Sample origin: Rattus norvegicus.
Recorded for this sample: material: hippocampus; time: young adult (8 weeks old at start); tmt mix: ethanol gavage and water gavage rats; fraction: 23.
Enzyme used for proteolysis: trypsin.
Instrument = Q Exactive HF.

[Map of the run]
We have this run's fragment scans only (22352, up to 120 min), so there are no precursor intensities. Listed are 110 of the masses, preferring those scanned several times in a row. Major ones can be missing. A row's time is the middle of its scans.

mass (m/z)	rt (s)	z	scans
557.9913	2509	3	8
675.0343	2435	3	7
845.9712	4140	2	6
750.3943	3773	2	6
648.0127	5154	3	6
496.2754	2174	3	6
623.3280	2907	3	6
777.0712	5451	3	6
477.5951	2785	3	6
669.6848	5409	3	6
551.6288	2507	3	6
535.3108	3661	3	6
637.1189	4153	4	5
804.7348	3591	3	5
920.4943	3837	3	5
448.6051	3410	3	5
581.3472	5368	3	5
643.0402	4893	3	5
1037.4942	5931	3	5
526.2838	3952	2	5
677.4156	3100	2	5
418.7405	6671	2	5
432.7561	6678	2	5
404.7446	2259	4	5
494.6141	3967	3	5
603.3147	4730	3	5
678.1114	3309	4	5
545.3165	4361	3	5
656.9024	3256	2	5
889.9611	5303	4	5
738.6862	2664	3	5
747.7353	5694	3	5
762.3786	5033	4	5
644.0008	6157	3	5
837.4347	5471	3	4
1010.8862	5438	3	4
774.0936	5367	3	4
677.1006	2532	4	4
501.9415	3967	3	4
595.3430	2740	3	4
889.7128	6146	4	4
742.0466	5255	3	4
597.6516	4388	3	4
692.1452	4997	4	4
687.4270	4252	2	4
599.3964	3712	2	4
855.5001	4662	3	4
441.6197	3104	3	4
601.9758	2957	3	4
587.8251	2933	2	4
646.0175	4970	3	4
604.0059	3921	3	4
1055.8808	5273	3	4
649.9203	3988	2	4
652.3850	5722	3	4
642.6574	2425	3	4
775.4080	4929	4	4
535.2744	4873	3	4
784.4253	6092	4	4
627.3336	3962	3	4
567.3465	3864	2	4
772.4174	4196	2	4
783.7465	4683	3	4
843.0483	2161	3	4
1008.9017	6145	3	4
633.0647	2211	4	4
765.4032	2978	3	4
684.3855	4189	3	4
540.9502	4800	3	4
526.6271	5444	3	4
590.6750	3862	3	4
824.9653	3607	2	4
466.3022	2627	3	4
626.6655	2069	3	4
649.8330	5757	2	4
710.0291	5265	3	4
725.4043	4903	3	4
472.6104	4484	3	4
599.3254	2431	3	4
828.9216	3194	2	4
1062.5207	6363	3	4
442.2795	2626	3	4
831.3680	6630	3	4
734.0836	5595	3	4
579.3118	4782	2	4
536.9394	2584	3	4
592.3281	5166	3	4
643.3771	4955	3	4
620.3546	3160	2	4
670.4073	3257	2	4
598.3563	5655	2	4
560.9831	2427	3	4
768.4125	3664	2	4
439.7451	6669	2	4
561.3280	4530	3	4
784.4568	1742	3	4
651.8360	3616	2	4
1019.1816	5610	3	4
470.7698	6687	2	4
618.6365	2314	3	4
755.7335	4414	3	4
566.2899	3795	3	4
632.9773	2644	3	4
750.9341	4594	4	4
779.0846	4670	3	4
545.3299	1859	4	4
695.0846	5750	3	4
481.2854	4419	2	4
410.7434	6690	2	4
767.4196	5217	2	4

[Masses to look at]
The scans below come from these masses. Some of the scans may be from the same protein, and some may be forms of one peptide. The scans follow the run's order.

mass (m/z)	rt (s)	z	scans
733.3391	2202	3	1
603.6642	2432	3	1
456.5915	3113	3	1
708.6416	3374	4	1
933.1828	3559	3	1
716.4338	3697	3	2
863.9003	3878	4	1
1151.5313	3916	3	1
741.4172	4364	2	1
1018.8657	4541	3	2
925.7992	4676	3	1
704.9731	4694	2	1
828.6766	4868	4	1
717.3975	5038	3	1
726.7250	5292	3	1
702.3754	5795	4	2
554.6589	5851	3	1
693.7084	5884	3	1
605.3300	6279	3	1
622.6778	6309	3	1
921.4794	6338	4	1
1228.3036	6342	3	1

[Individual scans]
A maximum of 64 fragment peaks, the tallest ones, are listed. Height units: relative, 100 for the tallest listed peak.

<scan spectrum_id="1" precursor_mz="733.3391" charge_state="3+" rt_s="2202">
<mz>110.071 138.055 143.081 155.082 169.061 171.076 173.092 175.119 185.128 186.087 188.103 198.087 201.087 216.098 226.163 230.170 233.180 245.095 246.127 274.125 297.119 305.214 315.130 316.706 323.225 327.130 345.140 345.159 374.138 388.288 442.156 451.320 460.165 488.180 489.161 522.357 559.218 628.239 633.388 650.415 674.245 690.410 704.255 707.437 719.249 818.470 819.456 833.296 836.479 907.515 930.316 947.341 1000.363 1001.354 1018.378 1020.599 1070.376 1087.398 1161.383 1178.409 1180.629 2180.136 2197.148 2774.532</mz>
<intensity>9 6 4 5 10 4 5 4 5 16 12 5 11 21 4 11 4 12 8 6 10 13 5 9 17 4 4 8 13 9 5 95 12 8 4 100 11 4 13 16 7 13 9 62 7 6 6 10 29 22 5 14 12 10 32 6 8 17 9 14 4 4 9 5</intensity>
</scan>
Ranked matches: {"NTEDPM(ox)ENAC(cam)LAEGQAK(tmtpro)": "90%", "NTEDP(ox)MENAC(cam)LAEGQAK(tmtpro)": "10%"}
Too few site-determining ions to place the modification firmly.
Protein: Tectonin beta-propeller repeat-containing protein 1 (Tecpr1, Q3ZBA0)
Fragment matches, assuming the first: 522.357 = y2, 451.320 = y1, 707.437 = y4, 1018.378 = b9, 836.479 = y5, 907.515 = y6, 216.098 = b2, 186.087 = int(NA), 650.415 = y3, 947.341 = b8, 1178.409 = b10, 374.138 = int(PM(ox)E), 305.214 = whole tag, 633.388 = y3-NH3, 690.410 = y4-NH3, 460.165 = b4, 1000.363 = b9-H2O, 245.095 = int(PM(ox)), 188.103 = a2, 559.218 = int(PM(ox)ENA), 201.087 = int(AE), 833.296 = b7, 297.119 = int(ENA-H2O), 1001.354 = b9-NH3, 704.255 = b6, 1161.383 = b10-NH3, 488.180 = int(PM(ox)EN), 345.159 = int(AC(cam)L), 719.249 = int(PM(ox)ENAC(cam)), 818.470 = y5-H2O, 819.456 = y5-NH3, 1020.599 = y7, 930.316 = b8-NH3, 185.128 = int(LA), 442.156 = b4-H2O, 173.092 = int(AE-CO), 315.130 = int(ENA), 198.087 = b2-H2O, 345.140 = b3, 226.163 = y1^2+, 327.130 = b3-H2O, 1180.629 = y8, 489.161 = int(EDPM(ox))

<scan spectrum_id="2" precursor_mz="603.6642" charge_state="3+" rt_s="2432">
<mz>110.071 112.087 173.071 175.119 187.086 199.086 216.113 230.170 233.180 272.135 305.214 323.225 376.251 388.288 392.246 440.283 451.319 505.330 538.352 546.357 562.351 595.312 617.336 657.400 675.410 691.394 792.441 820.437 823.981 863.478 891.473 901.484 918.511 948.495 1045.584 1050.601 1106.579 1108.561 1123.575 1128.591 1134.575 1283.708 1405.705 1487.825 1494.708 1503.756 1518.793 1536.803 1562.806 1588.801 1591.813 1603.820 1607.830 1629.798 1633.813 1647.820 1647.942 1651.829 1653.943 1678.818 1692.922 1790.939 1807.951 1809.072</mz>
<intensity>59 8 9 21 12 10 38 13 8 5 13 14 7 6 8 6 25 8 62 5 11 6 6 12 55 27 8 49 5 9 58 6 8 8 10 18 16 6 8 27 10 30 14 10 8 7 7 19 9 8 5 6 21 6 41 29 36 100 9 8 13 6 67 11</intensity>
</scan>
Ranked matches: no confident match

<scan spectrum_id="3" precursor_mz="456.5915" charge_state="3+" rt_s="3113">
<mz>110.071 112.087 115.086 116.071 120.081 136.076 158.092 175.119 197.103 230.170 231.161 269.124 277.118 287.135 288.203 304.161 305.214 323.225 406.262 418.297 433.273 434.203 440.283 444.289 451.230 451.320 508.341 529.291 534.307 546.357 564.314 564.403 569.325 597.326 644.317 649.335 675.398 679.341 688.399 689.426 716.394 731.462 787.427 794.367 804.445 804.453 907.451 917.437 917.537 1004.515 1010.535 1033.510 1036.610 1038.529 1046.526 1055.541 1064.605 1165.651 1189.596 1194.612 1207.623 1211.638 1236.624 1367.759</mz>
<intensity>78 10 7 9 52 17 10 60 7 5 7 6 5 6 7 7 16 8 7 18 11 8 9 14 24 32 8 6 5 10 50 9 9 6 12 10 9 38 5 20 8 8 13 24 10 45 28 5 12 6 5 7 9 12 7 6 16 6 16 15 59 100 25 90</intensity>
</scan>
Ranked matches: {"(tmtpro)-EVRDIFER": "99%"}
Protein: Protein RRP5 homolog (Pdcd11, D3ZNI3)
Fragment matches: 1367.759 = p, 175.119 = y1, 120.081 = immonium F, 564.314 = y4, 804.453 = b4, 679.341 = y5, 451.230 = y3, 689.426 = b3, 305.214 = whole tag, 1064.605 = b6, 787.427 = b4-NH3, 917.537 = b5, 112.087 = immonium R-NH3, 158.092 = y1-NH3, 1036.610 = a6, 434.203 = y3-NH3, 406.262 = a1, 304.161 = y2, 287.135 = y2-NH3, 597.326 = b7^2+

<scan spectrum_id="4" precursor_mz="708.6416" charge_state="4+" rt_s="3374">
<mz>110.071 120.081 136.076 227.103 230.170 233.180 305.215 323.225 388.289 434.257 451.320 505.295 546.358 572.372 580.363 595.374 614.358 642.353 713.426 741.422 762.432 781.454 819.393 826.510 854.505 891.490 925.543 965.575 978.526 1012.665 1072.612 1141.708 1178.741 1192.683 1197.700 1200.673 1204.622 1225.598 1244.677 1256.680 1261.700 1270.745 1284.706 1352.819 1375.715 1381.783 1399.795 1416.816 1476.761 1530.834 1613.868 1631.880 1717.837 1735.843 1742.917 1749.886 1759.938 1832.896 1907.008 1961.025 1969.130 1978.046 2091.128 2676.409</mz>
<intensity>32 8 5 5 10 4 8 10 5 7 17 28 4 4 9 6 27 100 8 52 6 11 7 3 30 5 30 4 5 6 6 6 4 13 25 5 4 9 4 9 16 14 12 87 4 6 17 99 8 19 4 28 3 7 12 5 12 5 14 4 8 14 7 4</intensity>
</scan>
Ranked matches: {"(tmtpro)-EAHVLAFQTMEEEK(tmtpro)EK(tmtpro)": "99%"}
Protein: Family with sequence similarity 184, member A (Fam184a, A0A8I5ZS46)
Fragment matches: 642.353 = b3, 741.422 = b4, 110.071 = immonium H, 854.505 = b5, 925.543 = b6, 1631.880 = y8, 505.295 = b2, 614.358 = a3, 1530.834 = y7, 451.320 = y1, 1399.795 = y6, 1907.008 = y10, 1978.046 = y11, 1270.745 = y5, 1759.938 = y9, 1742.917 = y9-NH3, 580.363 = y2, 305.215 = whole tag, 713.426 = a4, 120.081 = immonium F, 434.257 = b1, 2091.128 = y12, 1012.665 = y3, 1072.612 = b7, 1141.708 = y4, 1381.783 = y6-H2O, 1200.673 = b8, 1961.025 = y11-NH3, 1613.868 = y8-H2O, 826.510 = a5

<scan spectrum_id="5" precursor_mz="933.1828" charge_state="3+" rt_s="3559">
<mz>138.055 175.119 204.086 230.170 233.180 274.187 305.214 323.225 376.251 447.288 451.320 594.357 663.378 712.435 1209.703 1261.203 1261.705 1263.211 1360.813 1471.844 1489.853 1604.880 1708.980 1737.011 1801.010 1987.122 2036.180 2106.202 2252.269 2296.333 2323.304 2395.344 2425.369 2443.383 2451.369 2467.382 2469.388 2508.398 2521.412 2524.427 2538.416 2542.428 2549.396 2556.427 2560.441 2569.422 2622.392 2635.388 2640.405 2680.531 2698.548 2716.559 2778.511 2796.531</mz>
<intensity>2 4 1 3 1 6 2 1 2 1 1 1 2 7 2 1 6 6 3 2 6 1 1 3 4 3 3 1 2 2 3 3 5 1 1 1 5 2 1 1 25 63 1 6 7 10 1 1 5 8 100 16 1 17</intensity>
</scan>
Ranked matches: {"(tmtpro)-AAFS(ph)K(tmtpro)DESK(tmtpro)EPIVEVR": "90%"}
Protein: Neural cell adhesion molecule 1 (Ncam1, P13596)
Fragment matches: 712.435 = y6, 1489.853 = y10, 274.187 = y2, 175.119 = y1, 1360.813 = y9, 376.251 = b1, 1471.844 = y10-H2O, 305.214 = whole tag, 663.378 = b4-H3PO4, 1604.880 = y11, 447.288 = b2, 2106.202 = y13-H3PO4, 594.357 = b3

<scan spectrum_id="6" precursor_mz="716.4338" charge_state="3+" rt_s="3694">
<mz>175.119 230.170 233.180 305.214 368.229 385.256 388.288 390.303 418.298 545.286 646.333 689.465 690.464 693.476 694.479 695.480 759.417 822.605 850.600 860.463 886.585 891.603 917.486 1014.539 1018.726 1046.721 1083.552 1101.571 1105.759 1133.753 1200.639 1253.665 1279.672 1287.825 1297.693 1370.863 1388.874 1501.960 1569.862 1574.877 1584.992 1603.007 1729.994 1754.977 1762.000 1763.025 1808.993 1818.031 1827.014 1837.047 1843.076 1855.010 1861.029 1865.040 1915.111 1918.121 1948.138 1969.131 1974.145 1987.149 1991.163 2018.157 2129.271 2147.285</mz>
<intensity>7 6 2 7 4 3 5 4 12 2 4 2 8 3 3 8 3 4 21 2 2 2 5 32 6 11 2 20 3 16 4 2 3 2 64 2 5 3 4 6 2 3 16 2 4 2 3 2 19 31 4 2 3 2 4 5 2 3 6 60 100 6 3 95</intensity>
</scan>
Ranked matches: {"(tmtpro)-LK(tmtpro)PVSPGTITC(cam)PLR": "99%"}
Protein: APC membrane recruitment protein 2 (Amer2, A0A0G2JWK6)
Fragment matches: 2147.285 = p, 1297.693 = y12, 1014.539 = y9, 850.600 = b2, 1101.571 = y10, 1729.994 = y13, 1133.753 = b5, 418.298 = b1, 1046.721 = b4, 305.214 = whole tag, 175.119 = y1, 1018.726 = a4, 1388.874 = b8, 917.486 = y8, 368.229 = y3-NH3, 390.303 = a1, 1843.076 = b12-NH3, 646.333 = y5, 1200.639 = y11, 822.605 = a2, 385.256 = y3, 1279.672 = y12-H2O, 1501.960 = b9, 759.417 = y6, 1603.007 = b10, 1105.759 = a5, 860.463 = y7, 1584.992 = b10-H2O, 1370.863 = b8-H2O, 1287.825 = b7, 545.286 = y4, 1763.025 = b11, 1083.552 = y10-H2O

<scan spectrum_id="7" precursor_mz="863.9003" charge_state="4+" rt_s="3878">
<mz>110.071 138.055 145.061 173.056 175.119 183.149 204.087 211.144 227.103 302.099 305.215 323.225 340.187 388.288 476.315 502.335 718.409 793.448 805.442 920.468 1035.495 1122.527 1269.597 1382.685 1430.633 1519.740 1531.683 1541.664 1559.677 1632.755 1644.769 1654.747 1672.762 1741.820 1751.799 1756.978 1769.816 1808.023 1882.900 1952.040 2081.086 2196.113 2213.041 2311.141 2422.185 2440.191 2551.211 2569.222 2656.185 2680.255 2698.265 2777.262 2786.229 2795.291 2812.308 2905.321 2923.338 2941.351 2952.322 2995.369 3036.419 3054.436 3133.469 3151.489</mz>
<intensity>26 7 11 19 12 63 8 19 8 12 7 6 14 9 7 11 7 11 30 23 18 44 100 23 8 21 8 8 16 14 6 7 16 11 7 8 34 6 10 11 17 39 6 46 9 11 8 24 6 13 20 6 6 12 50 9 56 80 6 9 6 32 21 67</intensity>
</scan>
Ranked matches: {"DGEPIENEEEDDEK(tmtpro)HIFSDDSSELTIR": "99%"}
Protein: Neural cell adhesion molecule 1 (Ncam1, P13596)
Fragment matches: 1269.597 = y11, 2941.351 = y22, 3151.489 = y24, 183.149 = int(PI-CO), 2923.338 = y22-H2O, 2812.308 = y21, 2311.141 = y17, 1122.527 = y10, 2196.113 = y16, 3054.436 = y23, 805.442 = y7, 110.071 = immonium H, 2569.222 = y19, 920.468 = y8, 1382.685 = y12, 1519.740 = y13, 3133.469 = y24-H2O, 2698.265 = y20, 211.144 = int(PI), 173.056 = b2, 1035.495 = y9, 2081.086 = y15, 340.187 = int(EPI), 2680.255 = y20-H2O, 175.119 = y1, 302.099 = b3, 2795.291 = y21-NH3, 145.061 = a2, 2440.191 = y18, 1952.040 = y14, 502.335 = y4, 2422.185 = y18-H2O, 227.103 = int(EP), 2551.211 = y19-H2O, 718.409 = y6, 305.215 = whole tag, 3036.419 = y23-H2O

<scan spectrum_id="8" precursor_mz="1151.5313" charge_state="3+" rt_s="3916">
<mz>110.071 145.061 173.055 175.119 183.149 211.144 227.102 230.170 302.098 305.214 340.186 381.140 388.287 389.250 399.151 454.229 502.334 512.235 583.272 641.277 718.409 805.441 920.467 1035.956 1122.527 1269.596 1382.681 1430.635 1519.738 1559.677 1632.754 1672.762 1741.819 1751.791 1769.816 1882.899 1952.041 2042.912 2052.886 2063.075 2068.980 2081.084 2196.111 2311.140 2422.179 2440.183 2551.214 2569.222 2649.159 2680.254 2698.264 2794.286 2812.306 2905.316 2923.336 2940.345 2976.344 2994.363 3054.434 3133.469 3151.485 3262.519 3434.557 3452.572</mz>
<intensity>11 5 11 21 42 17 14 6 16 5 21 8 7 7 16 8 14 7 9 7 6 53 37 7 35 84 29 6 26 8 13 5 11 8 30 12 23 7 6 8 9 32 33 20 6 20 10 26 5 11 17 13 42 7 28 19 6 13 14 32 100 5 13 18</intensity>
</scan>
The same neutral mass as scan 7, in a different charge state. The peaks in common include scan 7's y16, y17, y18, y19, y20, y21, y23 and y24.
Ranked matches: {"DGEPIENEEEDDEK(tmtpro)HIFSDDSSELTIR": "99%"}
Protein: Neural cell adhesion molecule 1 (Ncam1, P13596)
Fragment matches: 3151.485 = y24, 1269.596 = y11, 805.441 = y7, 2812.306 = y21, 183.149 = int(PI-CO), 920.467 = y8, 1122.527 = y10, 2196.111 = y16, 3133.469 = y24-H2O, 2081.084 = y15, 1382.681 = y12, 2923.336 = y22-H2O, 2569.222 = y19, 1519.738 = y13, 1952.041 = y14, 175.119 = y1, 340.186 = int(EPI), 2311.140 = y17, 2440.183 = y18, 3452.572 = p, 211.144 = int(PI), 2698.264 = y20, 302.098 = b3, 399.151 = b4, 227.102 = int(EP), 3054.434 = y23, 502.334 = y4, 2794.286 = y21-H2O, 173.055 = b2, 110.071 = immonium H, 2680.254 = y20-H2O, 2551.214 = y19-H2O, 583.272 = int(PIENE), 381.140 = b4-H2O, 2063.075 = y15-H2O, 454.229 = int(PIEN), 641.277 = b6, 512.235 = b5, 389.250 = y3, 1035.956 = b15^2+, 2052.886 = b15-H2O, 2422.179 = y18-H2O, 718.409 = y6, 145.061 = a2, 305.214 = whole tag, 3262.519 = y25-H2O

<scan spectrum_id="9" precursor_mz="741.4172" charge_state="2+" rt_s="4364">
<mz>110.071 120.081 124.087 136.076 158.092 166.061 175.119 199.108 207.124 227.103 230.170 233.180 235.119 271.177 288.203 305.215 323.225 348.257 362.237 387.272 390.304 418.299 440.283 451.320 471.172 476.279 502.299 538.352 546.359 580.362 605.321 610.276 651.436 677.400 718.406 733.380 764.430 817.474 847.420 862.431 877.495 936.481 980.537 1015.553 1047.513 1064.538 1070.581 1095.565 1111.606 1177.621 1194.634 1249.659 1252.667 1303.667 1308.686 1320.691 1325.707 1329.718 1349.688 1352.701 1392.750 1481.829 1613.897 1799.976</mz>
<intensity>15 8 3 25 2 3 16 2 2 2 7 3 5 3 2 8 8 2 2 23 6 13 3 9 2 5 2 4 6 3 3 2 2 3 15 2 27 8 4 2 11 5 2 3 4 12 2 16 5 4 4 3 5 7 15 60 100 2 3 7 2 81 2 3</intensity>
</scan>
Ranked matches: {"(tmtpro)-IQGDVYDVLR": "99%"}
Protein: Sorting nexin 25 (Snx25, A0A8I5ZS17)
Fragment matches: 1481.829 = p, 764.430 = y6, 136.076 = immonium Y, 387.272 = y3, 175.119 = y1, 1095.565 = b7, 718.406 = b4, 418.299 = b1, 1064.538 = y9, 305.215 = whole tag, 817.474 = b5, 546.359 = b2, 390.304 = a1, 936.481 = y8, 1047.513 = y9-NH3, 1194.634 = b8, 271.177 = y2-NH3, 288.203 = y2, 980.537 = b6, 502.299 = y4, 158.092 = y1-NH3, 862.431 = y7-NH3

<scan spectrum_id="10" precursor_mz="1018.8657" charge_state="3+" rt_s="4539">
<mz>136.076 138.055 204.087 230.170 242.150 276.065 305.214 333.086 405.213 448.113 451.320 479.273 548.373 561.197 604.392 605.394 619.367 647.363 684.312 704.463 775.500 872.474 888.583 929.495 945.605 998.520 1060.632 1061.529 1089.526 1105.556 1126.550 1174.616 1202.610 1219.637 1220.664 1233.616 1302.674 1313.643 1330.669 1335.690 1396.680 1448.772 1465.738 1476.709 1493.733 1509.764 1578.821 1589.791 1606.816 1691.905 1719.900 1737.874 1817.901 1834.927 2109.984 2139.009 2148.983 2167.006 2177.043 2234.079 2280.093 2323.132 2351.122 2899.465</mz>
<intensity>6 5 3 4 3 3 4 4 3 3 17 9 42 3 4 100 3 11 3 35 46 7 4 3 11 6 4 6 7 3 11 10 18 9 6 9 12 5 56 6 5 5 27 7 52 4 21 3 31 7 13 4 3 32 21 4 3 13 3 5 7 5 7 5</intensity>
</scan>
Ranked matches: none found

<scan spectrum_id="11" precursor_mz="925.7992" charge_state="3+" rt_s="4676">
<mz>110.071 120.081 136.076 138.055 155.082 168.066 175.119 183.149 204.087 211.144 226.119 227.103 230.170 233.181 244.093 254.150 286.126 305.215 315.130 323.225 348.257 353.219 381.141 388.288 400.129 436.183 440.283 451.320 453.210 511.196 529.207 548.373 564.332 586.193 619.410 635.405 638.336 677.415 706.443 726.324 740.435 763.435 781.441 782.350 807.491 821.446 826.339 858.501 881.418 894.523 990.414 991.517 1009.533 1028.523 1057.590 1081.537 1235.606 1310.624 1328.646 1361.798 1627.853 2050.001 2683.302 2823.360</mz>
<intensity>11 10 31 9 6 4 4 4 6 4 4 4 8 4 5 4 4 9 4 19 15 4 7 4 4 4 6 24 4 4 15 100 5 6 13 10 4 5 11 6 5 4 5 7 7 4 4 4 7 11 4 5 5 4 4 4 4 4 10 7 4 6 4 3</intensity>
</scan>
Ranked matches: {"QDPGMPGVVSLATNSTYYSTSAPK(tmtpro)": "99%"}
Protein: Protein Shroom2 (Shroom2, Q7TP36)
Fragment matches: 548.373 = y2, 136.076 = immonium Y, 451.320 = y1, 529.207 = b5, 619.410 = y3, 894.523 = y6, 706.443 = y4, 305.215 = whole tag, 881.418 = b9, 381.141 = b4-NH3, 807.491 = y5, 782.350 = b8, 155.082 = int(PG), 244.093 = b2, 1057.590 = y7, 353.219 = int(PGVV), 254.150 = int(PGV), 1081.537 = b11, 1235.606 = b13-H2O, 511.196 = b5-H2O

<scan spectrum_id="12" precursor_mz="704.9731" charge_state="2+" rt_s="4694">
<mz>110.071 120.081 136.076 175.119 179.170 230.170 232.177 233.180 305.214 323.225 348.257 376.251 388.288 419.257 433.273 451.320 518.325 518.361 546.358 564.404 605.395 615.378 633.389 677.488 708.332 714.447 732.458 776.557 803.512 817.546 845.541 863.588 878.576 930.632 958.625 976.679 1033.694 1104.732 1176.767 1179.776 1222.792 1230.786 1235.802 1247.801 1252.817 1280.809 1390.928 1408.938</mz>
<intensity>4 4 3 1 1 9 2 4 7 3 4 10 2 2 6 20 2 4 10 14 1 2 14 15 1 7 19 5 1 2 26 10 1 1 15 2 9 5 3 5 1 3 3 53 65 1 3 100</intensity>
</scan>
Ranked matches: {"(tmtpro)-AGLSVLLK(tmtpro)": "99%"}
Protein: Phosphatidylinositol glycan anchor biosynthesis, class T (Pigt, A0A8I6GIH3)
Fragment matches: 1408.938 = p, 845.541 = b6, 451.320 = y1, 732.458 = b5, 677.488 = y3, 958.625 = b7, 633.389 = b4, 564.404 = y2, 546.358 = b3, 376.251 = b1, 863.588 = y5, 1033.694 = y7, 714.447 = b5-H2O, 305.214 = whole tag, 433.273 = b2, 776.557 = y4, 518.361 = a3, 348.257 = a1, 615.378 = b4-H2O, 817.546 = a6, 976.679 = y6, 605.395 = a4, 930.632 = a7

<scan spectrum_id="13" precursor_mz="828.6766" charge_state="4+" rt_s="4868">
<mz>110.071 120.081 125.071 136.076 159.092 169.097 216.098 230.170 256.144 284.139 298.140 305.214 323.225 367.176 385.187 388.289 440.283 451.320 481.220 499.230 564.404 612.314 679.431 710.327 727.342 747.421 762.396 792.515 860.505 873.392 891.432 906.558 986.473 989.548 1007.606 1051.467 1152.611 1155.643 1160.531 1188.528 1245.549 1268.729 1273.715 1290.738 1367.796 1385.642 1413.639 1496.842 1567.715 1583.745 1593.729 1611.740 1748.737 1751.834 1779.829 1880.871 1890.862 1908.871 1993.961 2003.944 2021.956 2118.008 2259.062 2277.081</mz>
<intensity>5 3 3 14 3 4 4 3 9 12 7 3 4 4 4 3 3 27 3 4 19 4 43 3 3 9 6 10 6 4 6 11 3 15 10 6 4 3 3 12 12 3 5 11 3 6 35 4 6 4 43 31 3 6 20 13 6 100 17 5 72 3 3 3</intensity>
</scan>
Ranked matches: {"(tmtpro)-TSGPDEC(cam)HGPAPTPAELPWTNIDLK(tmtpro)": "99%"}
Protein: Tectonin beta-propeller repeat-containing protein 1 (Tecpr1, Q3ZBA0)
Fragment matches: 1908.871 = b16, 2021.956 = b17, 1593.729 = b13-H2O, 679.431 = y3, 1413.639 = b11, 1611.740 = b13, 451.320 = y1, 1779.829 = b15, 564.404 = y2, 1993.961 = a17, 1880.871 = a16, 1245.549 = b9, 284.139 = int(PW), 1188.528 = b8, 906.558 = y5, 1290.738 = y8, 792.515 = y4, 1007.606 = y6, 256.144 = int(PW-CO), 298.140 = int(PAE), 762.396 = b5, 1890.862 = b16-H2O, 1385.642 = a11, 1051.467 = b7, 1751.834 = a15, 891.432 = b6, 2003.944 = b17-H2O, 110.071 = immonium H, 1273.715 = y8-NH3, 367.176 = int(PWT-H2O), 385.187 = int(PWT), 499.230 = int(PWTN), 216.098 = int(TN), 1583.745 = a13, 612.314 = int(PWTNI), 169.097 = int(PA), 305.214 = whole tag, 1160.531 = a8, 159.092 = immonium W, 727.342 = int(PWTNID)

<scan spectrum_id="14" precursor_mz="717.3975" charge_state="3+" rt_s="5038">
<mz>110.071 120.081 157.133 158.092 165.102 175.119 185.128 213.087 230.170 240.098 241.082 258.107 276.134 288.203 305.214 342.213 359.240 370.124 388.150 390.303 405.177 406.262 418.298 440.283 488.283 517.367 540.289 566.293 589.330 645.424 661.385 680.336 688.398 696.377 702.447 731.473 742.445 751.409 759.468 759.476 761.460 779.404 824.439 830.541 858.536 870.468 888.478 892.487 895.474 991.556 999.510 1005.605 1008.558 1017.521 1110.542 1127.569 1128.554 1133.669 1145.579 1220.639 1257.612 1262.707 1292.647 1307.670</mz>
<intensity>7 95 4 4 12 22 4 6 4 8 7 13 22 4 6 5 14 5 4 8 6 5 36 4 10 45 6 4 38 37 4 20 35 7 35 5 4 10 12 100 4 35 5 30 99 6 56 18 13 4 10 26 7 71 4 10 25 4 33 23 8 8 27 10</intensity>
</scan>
Ranked matches: {"(tmtpro)-LVQGGVFQEEAVTEALR": "99%"}
Protein: 5-oxoprolinase (Oplah, P97608)
Fragment matches: 858.536 = b6, 120.081 = immonium F, 1017.521 = y9, 888.478 = y8, 517.367 = b2, 589.330 = y5, 645.424 = b3, 418.298 = b1, 702.447 = b4, 688.398 = y6, 1145.579 = y10, 830.541 = a6, 1292.647 = y11, 1005.605 = b7, 1128.554 = y10-NH3, 175.119 = y1, 276.134 = int(FQ), 359.240 = y3, 258.107 = int(QE), 759.468 = b5, 488.283 = y4, 1127.569 = y10-H2O, 999.510 = y9-H2O, 390.303 = a1, 240.098 = int(QE-H2O), 1262.707 = b9, 405.177 = int(FQE), 305.214 = whole tag, 870.468 = y8-H2O, 731.473 = a5, 342.213 = y3-NH3, 1133.669 = b8, 742.445 = b5-NH3, 158.092 = y1-NH3, 157.133 = int(AL-CO), 288.203 = y2, 185.128 = int(AL)

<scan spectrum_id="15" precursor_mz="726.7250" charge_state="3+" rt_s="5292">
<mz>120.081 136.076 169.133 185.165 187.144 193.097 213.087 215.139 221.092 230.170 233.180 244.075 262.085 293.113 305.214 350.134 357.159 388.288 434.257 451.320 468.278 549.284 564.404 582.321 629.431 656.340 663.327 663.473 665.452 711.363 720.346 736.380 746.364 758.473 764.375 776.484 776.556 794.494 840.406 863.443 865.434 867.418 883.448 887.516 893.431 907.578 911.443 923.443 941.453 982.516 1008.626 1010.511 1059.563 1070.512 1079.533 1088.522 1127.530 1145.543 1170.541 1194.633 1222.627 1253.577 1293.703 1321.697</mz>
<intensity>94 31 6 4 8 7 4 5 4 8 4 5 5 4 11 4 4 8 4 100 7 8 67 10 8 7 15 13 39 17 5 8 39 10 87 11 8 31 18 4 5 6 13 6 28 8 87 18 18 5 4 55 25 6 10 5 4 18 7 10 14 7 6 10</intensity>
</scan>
Ranked matches: {"(tmtpro)-EDNTFVC(cam)TLETLK(tmtpro)": "99%"}
Protein: Potassium channel tetramerization domain containing 4 (Kctd4, D3ZXL9)
Fragment matches: 451.320 = y1, 120.081 = immonium F, 911.443 = b5, 764.375 = b4, 564.404 = y2, 1010.511 = b6, 665.452 = y3, 746.364 = b4-H2O, 794.494 = y4, 893.431 = b5-H2O, 663.327 = b3, 883.448 = a5, 776.484 = y4-H2O, 305.214 = whole tag, 187.144 = int(TL-CO), 549.284 = b2, 736.380 = a4, 907.578 = y5, 1253.577 = b8-H2O, 1170.541 = b7, 244.075 = int(C(cam)T-H2O), 215.139 = int(TL), 982.516 = a6, 262.085 = int(C(cam)T), 434.257 = b1, 1008.626 = y6

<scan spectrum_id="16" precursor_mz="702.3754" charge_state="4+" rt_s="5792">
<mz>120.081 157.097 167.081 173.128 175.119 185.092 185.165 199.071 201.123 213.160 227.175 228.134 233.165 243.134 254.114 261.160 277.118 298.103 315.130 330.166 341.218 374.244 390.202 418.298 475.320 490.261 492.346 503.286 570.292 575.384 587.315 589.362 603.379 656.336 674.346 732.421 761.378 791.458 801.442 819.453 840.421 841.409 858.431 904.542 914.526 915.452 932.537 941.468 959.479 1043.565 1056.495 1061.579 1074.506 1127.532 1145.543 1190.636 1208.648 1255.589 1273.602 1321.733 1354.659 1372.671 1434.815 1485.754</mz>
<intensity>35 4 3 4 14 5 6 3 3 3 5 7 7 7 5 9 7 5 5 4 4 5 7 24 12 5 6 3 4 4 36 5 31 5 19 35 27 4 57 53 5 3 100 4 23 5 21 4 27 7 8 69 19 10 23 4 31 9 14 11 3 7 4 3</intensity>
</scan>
Ranked matches: {"(tmtpro)-IGQESLEFILVQADTPSSPSIDR": "99%"}
Protein: Neural cell adhesion molecule 1 (Ncam1, P13596)
Fragment matches: 858.431 = y8, 1061.579 = b7, 801.442 = b5-H2O, 819.453 = b5, 587.315 = y5, 120.081 = immonium F, 732.421 = b4, 1208.648 = b8, 603.379 = b3, 761.378 = y7, 959.479 = y9, 418.298 = b1, 914.526 = b6-H2O, 1145.543 = y11, 932.537 = b6, 1074.506 = y10, 674.346 = y6, 175.119 = y1, 1273.602 = y12, 475.320 = b2, 1321.733 = b9, 1127.532 = y11-H2O, 261.160 = int(FI), 1255.589 = y12-H2O, 1056.495 = y10-H2O, 390.202 = int(LEF), 233.165 = int(FI-CO), 228.134 = int(VQ), 277.118 = int(EF), 1043.565 = b7-H2O, 1372.671 = y13, 243.134 = int(LE), 185.165 = int(LV-CO), 374.244 = int(FIL), 656.336 = y6-H2O, 315.130 = int(GQE), 490.261 = y4, 840.421 = y8-H2O, 185.092 = int(PS), 227.175 = int(IL), 570.292 = y5-NH3, 173.128 = int(SL-CO), 157.097 = int(PS-CO), 330.166 = int(ESL), 941.468 = y9-H2O, 1190.636 = b8-H2O, 341.218 = int(LVQ), 791.458 = a5, 575.384 = a3, 904.542 = a6, 1434.815 = b10, 503.286 = int(LEFI), 1485.754 = y14, 167.081 = int(PS-H2O), 1354.659 = y13-H2O, 213.160 = int(LV), 201.123 = int(SL), 841.409 = y8-NH3

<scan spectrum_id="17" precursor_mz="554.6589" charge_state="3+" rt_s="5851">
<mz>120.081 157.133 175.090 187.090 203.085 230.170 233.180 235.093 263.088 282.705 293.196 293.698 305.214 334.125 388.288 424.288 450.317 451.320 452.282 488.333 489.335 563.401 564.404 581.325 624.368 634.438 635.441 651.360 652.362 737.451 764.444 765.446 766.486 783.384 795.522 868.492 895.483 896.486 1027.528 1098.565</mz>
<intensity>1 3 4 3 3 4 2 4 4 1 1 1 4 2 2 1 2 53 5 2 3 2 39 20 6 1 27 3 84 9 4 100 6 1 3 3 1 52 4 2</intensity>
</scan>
Ranked matches: {"(tmtpro)-FEAIMMALK(tmtpro)": "99%"}
Protein: Potassium channel tetramerization domain containing 4 (Kctd4, D3ZXL9)
Fragment matches: 765.446 = b4, 652.362 = b3, 451.320 = y1, 896.486 = b5, 564.404 = y2, 635.441 = y3, 581.325 = b2, 737.451 = a4, 766.486 = y4, 624.368 = a3, 452.282 = b1, 1027.528 = b6, 235.093 = int(MM-CO), 305.214 = whole tag, 263.088 = int(MM), 175.090 = int(MA-CO), 868.492 = a5, 203.085 = int(MA), 1098.565 = b7, 334.125 = int(MMA), 120.081 = immonium F, 424.288 = a1, 282.705 = y2^2+

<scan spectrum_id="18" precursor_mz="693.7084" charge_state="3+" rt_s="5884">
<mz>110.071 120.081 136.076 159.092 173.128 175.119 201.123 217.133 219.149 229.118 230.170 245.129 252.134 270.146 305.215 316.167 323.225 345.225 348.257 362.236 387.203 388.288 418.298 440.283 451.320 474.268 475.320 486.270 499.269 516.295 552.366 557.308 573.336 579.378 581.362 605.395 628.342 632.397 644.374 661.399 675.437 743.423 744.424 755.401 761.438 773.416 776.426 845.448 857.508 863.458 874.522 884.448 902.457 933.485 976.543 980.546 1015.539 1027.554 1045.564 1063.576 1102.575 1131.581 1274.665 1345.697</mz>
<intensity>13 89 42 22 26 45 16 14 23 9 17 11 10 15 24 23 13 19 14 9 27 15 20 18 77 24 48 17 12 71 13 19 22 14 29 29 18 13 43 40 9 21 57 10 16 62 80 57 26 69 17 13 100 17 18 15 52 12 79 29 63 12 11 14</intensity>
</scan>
Ranked matches: {"(tmtpro)-GLWDSLSIEEAVEAVR isolated at M+1": "99%"}
Protein: PH domain leucine-rich repeat protein phosphatase 1 (Phlpp1, Q9WTR8)
Fragment matches: 902.457 = y8, 776.426 = b4, 1045.564 = b7-H2O, 863.458 = b5, 1102.575 = y10, 773.416 = y7, 845.448 = b5-H2O, 1015.539 = y9, 475.320 = b2, 175.119 = y1, 644.374 = y6, 661.399 = b3, 1063.576 = b7, 173.128 = int(SL-CO), 305.215 = whole tag, 474.268 = y4, 159.092 = immonium W, 573.336 = y5, 345.225 = y3, 976.543 = b6, 201.123 = int(SL), 884.448 = y8-H2O, 499.269 = y9-H2O^2+, 755.401 = y7-H2O, 229.118 = int(VE), 362.236 = b1

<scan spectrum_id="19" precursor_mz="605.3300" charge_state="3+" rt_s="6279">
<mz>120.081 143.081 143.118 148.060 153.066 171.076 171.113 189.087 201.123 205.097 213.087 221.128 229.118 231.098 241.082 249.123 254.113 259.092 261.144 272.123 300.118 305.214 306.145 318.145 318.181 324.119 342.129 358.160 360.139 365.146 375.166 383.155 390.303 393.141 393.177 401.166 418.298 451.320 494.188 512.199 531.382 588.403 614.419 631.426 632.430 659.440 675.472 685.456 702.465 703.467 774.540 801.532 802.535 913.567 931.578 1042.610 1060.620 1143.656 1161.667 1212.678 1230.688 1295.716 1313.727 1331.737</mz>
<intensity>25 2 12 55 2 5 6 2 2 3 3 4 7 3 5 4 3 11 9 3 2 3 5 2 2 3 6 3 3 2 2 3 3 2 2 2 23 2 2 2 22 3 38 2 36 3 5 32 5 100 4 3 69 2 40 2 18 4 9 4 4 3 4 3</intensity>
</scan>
Ranked matches: {"(tmtpro)-LLTAVEETSTFGLE": "99%"}
Protein: HECT-type E3 ubiquitin transferase (Hecw2, D4ADD3)
Fragment matches: 703.467 = b4, 802.535 = b5, 148.060 = y1, 931.578 = b6, 614.419 = b3-H2O, 632.430 = b3, 685.456 = b4-H2O, 120.081 = immonium F, 418.298 = b1, 531.382 = b2, 1060.620 = b7, 143.118 = int(AV-CO), 259.092 = int(EE), 1161.667 = b8, 261.144 = y2, 229.118 = int(VE), 342.129 = int(EET-H2O), 171.113 = int(AV), 241.082 = int(EE-H2O), 171.076 = int(TS-H2O), 675.472 = a4, 306.145 = int(TFG), 1143.656 = b8-H2O, 221.128 = int(TF-CO), 1230.688 = b9-H2O, 249.123 = int(TF), 774.540 = a5, 213.087 = int(ET-H2O), 205.097 = int(FG), 1331.737 = b10-H2O, 390.303 = a1, 358.160 = int(VEE), 360.139 = int(EET), 305.214 = whole tag, 231.098 = int(ET), 1042.610 = b7-H2O, 318.181 = int(FGL), 393.177 = int(STFG), 201.123 = int(VE-CO), 913.567 = b6-H2O, 189.087 = int(TS)

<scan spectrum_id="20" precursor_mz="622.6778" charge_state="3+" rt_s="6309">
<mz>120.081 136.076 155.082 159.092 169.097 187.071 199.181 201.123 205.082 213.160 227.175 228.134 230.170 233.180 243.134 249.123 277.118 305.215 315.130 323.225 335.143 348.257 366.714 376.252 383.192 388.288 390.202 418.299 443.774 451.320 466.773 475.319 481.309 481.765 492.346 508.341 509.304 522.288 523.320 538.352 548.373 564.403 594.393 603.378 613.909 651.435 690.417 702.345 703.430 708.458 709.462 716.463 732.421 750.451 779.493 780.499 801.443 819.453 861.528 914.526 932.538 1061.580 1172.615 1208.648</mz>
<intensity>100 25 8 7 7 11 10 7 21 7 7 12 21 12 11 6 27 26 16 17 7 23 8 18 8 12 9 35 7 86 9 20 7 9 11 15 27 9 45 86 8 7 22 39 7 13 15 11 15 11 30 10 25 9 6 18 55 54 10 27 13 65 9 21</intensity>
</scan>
Relative to scan 16, the neutral mass is about 940.46 Da lighter. Recurring here: that scan's b1, b2, b3, b4, b5, b6, b7 and b8. Moved by the same mass: that scan's y11 to 205.082 (y2 here).
Ranked matches: {"(tmtpro)-IGQESLEFILVQAD": "99%"}
Protein: Neural cell adhesion molecule 1 (Ncam1, P13596)
Fragment matches: 120.081 = immonium F, 1061.580 = b7, 801.443 = b5-H2O, 819.453 = b5, 603.378 = b3, 418.299 = b1, 914.526 = b6-H2O, 305.215 = whole tag, 732.421 = b4, 205.082 = y2, 1208.648 = b8, 475.319 = b2, 315.130 = y3-H2O, 932.538 = b6, 187.071 = y2-H2O, 390.202 = int(LEF)

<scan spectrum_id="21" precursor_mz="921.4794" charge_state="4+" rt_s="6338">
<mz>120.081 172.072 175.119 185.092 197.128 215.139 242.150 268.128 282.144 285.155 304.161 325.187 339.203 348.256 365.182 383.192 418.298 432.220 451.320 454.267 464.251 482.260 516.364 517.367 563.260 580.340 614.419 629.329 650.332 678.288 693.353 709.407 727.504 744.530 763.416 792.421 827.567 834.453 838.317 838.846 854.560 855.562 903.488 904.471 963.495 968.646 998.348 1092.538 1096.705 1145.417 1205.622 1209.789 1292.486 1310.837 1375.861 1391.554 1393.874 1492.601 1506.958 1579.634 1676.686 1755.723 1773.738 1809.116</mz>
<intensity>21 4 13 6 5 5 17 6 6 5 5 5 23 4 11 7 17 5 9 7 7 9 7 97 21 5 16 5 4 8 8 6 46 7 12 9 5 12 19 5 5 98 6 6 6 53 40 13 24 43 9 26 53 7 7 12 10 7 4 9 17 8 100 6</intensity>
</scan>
Ranked matches: {"(tmtpro)-LVPLQIQLTTLGNLTPPSTVFFC(cam)C(cam)DMQER": "99%"}
Protein: Isochorismatase domain-containing protein 1 (Isoc1, Q6I7R3)
Fragment matches: 1773.738 = y14, 855.562 = b5, 517.367 = b2, 968.646 = b6, 1292.486 = y9, 727.504 = b4, 1145.417 = y8, 998.348 = y7, 1209.789 = b8, 1096.705 = b7, 339.203 = int(PLQ), 120.081 = immonium F, 563.260 = y4, 838.317 = y6, 418.298 = b1, 1676.686 = y13, 242.150 = int(LQ), 614.419 = b3, 175.119 = y1, 1391.554 = y10, 1393.874 = b10-H2O, 482.260 = int(PPSTV), 1579.634 = y12, 1755.723 = y14-H2O, 678.288 = y5, 1310.837 = b9, 1492.601 = y11, 383.192 = int(TPPS), 1809.116 = b14, 282.144 = int(PPS), 185.092 = int(PS), 285.155 = int(LGN), 629.329 = int(PPSTVF), 197.128 = int(VP), 827.567 = a5, 215.139 = int(LT), 432.220 = y3, 304.161 = y2, 838.846 = y13^2+, 1506.958 = b11-H2O, 172.072 = int(GN)

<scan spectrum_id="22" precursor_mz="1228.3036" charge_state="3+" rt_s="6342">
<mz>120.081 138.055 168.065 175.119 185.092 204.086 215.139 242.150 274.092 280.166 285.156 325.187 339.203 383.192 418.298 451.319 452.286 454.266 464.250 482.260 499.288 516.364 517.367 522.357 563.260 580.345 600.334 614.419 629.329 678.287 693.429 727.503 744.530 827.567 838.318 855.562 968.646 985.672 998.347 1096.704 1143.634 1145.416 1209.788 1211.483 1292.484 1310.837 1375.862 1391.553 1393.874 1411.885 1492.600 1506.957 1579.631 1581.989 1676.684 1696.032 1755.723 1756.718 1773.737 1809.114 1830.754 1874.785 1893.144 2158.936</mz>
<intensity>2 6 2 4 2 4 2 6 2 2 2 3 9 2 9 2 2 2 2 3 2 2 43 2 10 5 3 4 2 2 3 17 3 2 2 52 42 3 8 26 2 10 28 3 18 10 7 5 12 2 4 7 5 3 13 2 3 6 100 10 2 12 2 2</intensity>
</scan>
Same neutral mass as scan 21, in a different charge state and at about the same time. The peaks in common include scan 21's y7, y8, y9, y10, y11, y12, y13 and y14.
Ranked matches: {"(tmtpro)-LVPLQIQLTTLGNLTPPSTVFFC(cam)C(cam)DMQER": "99%"}
Protein: Isochorismatase domain-containing protein 1 (Isoc1, Q6I7R3)
Fragment matches: 1773.737 = y14, 855.562 = b5, 517.367 = b2, 968.646 = b6, 1209.788 = b8, 1096.704 = b7, 1292.484 = y9, 727.503 = b4, 1676.684 = y13, 1874.785 = y15, 1393.874 = b10-H2O, 1809.114 = b14, 1310.837 = b9, 1145.416 = y8, 563.260 = y4, 418.298 = b1, 339.203 = int(PLQ), 998.347 = y7, 1506.957 = b11-H2O, 242.150 = int(LQ), 1756.718 = y14-NH3, 1579.631 = y12, 1391.553 = y10, 580.345 = int(PLQIQ), 614.419 = b3, 1492.600 = y11, 175.119 = y1, 482.260 = int(PPSTV), 1755.723 = y14-H2O, 693.429 = int(PLQIQL), 1581.989 = b12, 2158.936 = y18, 838.318 = y6, 1411.885 = b10, 285.156 = int(LGN), 678.287 = y5, 629.329 = int(PPSTVF), 383.192 = int(TPPS), 827.567 = a5, 1893.144 = b15-NH3, 185.092 = int(PS), 120.081 = immonium F, 215.139 = int(LT), 452.286 = int(PLQI), 1696.032 = b13

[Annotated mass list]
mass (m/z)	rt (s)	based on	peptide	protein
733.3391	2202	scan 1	NTEDPM(ox)ENAC(cam)LAEGQAK(tmtpro) (site uncertain)	Tecpr1
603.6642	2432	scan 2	unknown	-
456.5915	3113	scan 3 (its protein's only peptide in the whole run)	(tmtpro)-EVRDIFER	Pdcd11 (rests on one peptide)
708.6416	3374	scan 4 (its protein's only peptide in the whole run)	(tmtpro)-EAHVLAFQTMEEEK(tmtpro)EK(tmtpro)	Fam184a (rests on one peptide)
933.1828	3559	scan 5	(tmtpro)-AAFS(ph)K(tmtpro)DESK(tmtpro)EPIVEVR	Ncam1
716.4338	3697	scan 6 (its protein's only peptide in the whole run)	(tmtpro)-LK(tmtpro)PVSPGTITC(cam)PLR	Amer2 (rests on one peptide)
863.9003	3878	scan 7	DGEPIENEEEDDEK(tmtpro)HIFSDDSSELTIR	Ncam1
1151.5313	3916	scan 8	DGEPIENEEEDDEK(tmtpro)HIFSDDSSELTIR	Ncam1
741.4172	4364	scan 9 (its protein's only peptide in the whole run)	(tmtpro)-IQGDVYDVLR	Snx25 (rests on one peptide)
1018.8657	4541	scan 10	unknown	-
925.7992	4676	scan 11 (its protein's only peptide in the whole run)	QDPGMPGVVSLATNSTYYSTSAPK(tmtpro)	Shroom2 (rests on one peptide)
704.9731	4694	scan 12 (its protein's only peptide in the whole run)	(tmtpro)-AGLSVLLK(tmtpro)	Pigt (rests on one peptide)
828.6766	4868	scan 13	(tmtpro)-TSGPDEC(cam)HGPAPTPAELPWTNIDLK(tmtpro)	Tecpr1
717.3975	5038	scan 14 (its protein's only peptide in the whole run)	(tmtpro)-LVQGGVFQEEAVTEALR	Oplah (rests on one peptide)
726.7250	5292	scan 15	(tmtpro)-EDNTFVC(cam)TLETLK(tmtpro)	Kctd4
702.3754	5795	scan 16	(tmtpro)-IGQESLEFILVQADTPSSPSIDR	Ncam1
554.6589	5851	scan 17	(tmtpro)-FEAIMMALK(tmtpro)	Kctd4
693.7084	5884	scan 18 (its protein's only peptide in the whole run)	(tmtpro)-GLWDSLSIEEAVEAVR isolated at M+1	Phlpp1 (rests on one peptide)
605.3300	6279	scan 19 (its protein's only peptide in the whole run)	(tmtpro)-LLTAVEETSTFGLE	Hecw2 (rests on one peptide)
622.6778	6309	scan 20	(tmtpro)-IGQESLEFILVQAD	Ncam1
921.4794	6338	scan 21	(tmtpro)-LVPLQIQLTTLGNLTPPSTVFFC(cam)C(cam)DMQER	Isoc1
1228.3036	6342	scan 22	(tmtpro)-LVPLQIQLTTLGNLTPPSTVFFC(cam)C(cam)DMQER	Isoc1

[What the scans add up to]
- Scans 1 and 13: 2 peptides of Tectonin beta-propeller repeat-containing protein 1 (Tecpr1, Q3ZBA0). These scans cover residues 454-470 and 474-498 of its 1166 residues.
- Scans 5, 7, 8, 16 and 20: 4 peptides of Neural cell adhesion molecule 1 (Ncam1, P13596). These scans cover residues 250-276, 496-518 and 777-792 of its 858 residues.
- Scans 15 and 17: 2 peptides of Potassium channel tetramerization domain containing 4 (Kctd4, D3ZXL9). These scans cover residues 212-233 of its 259 residues.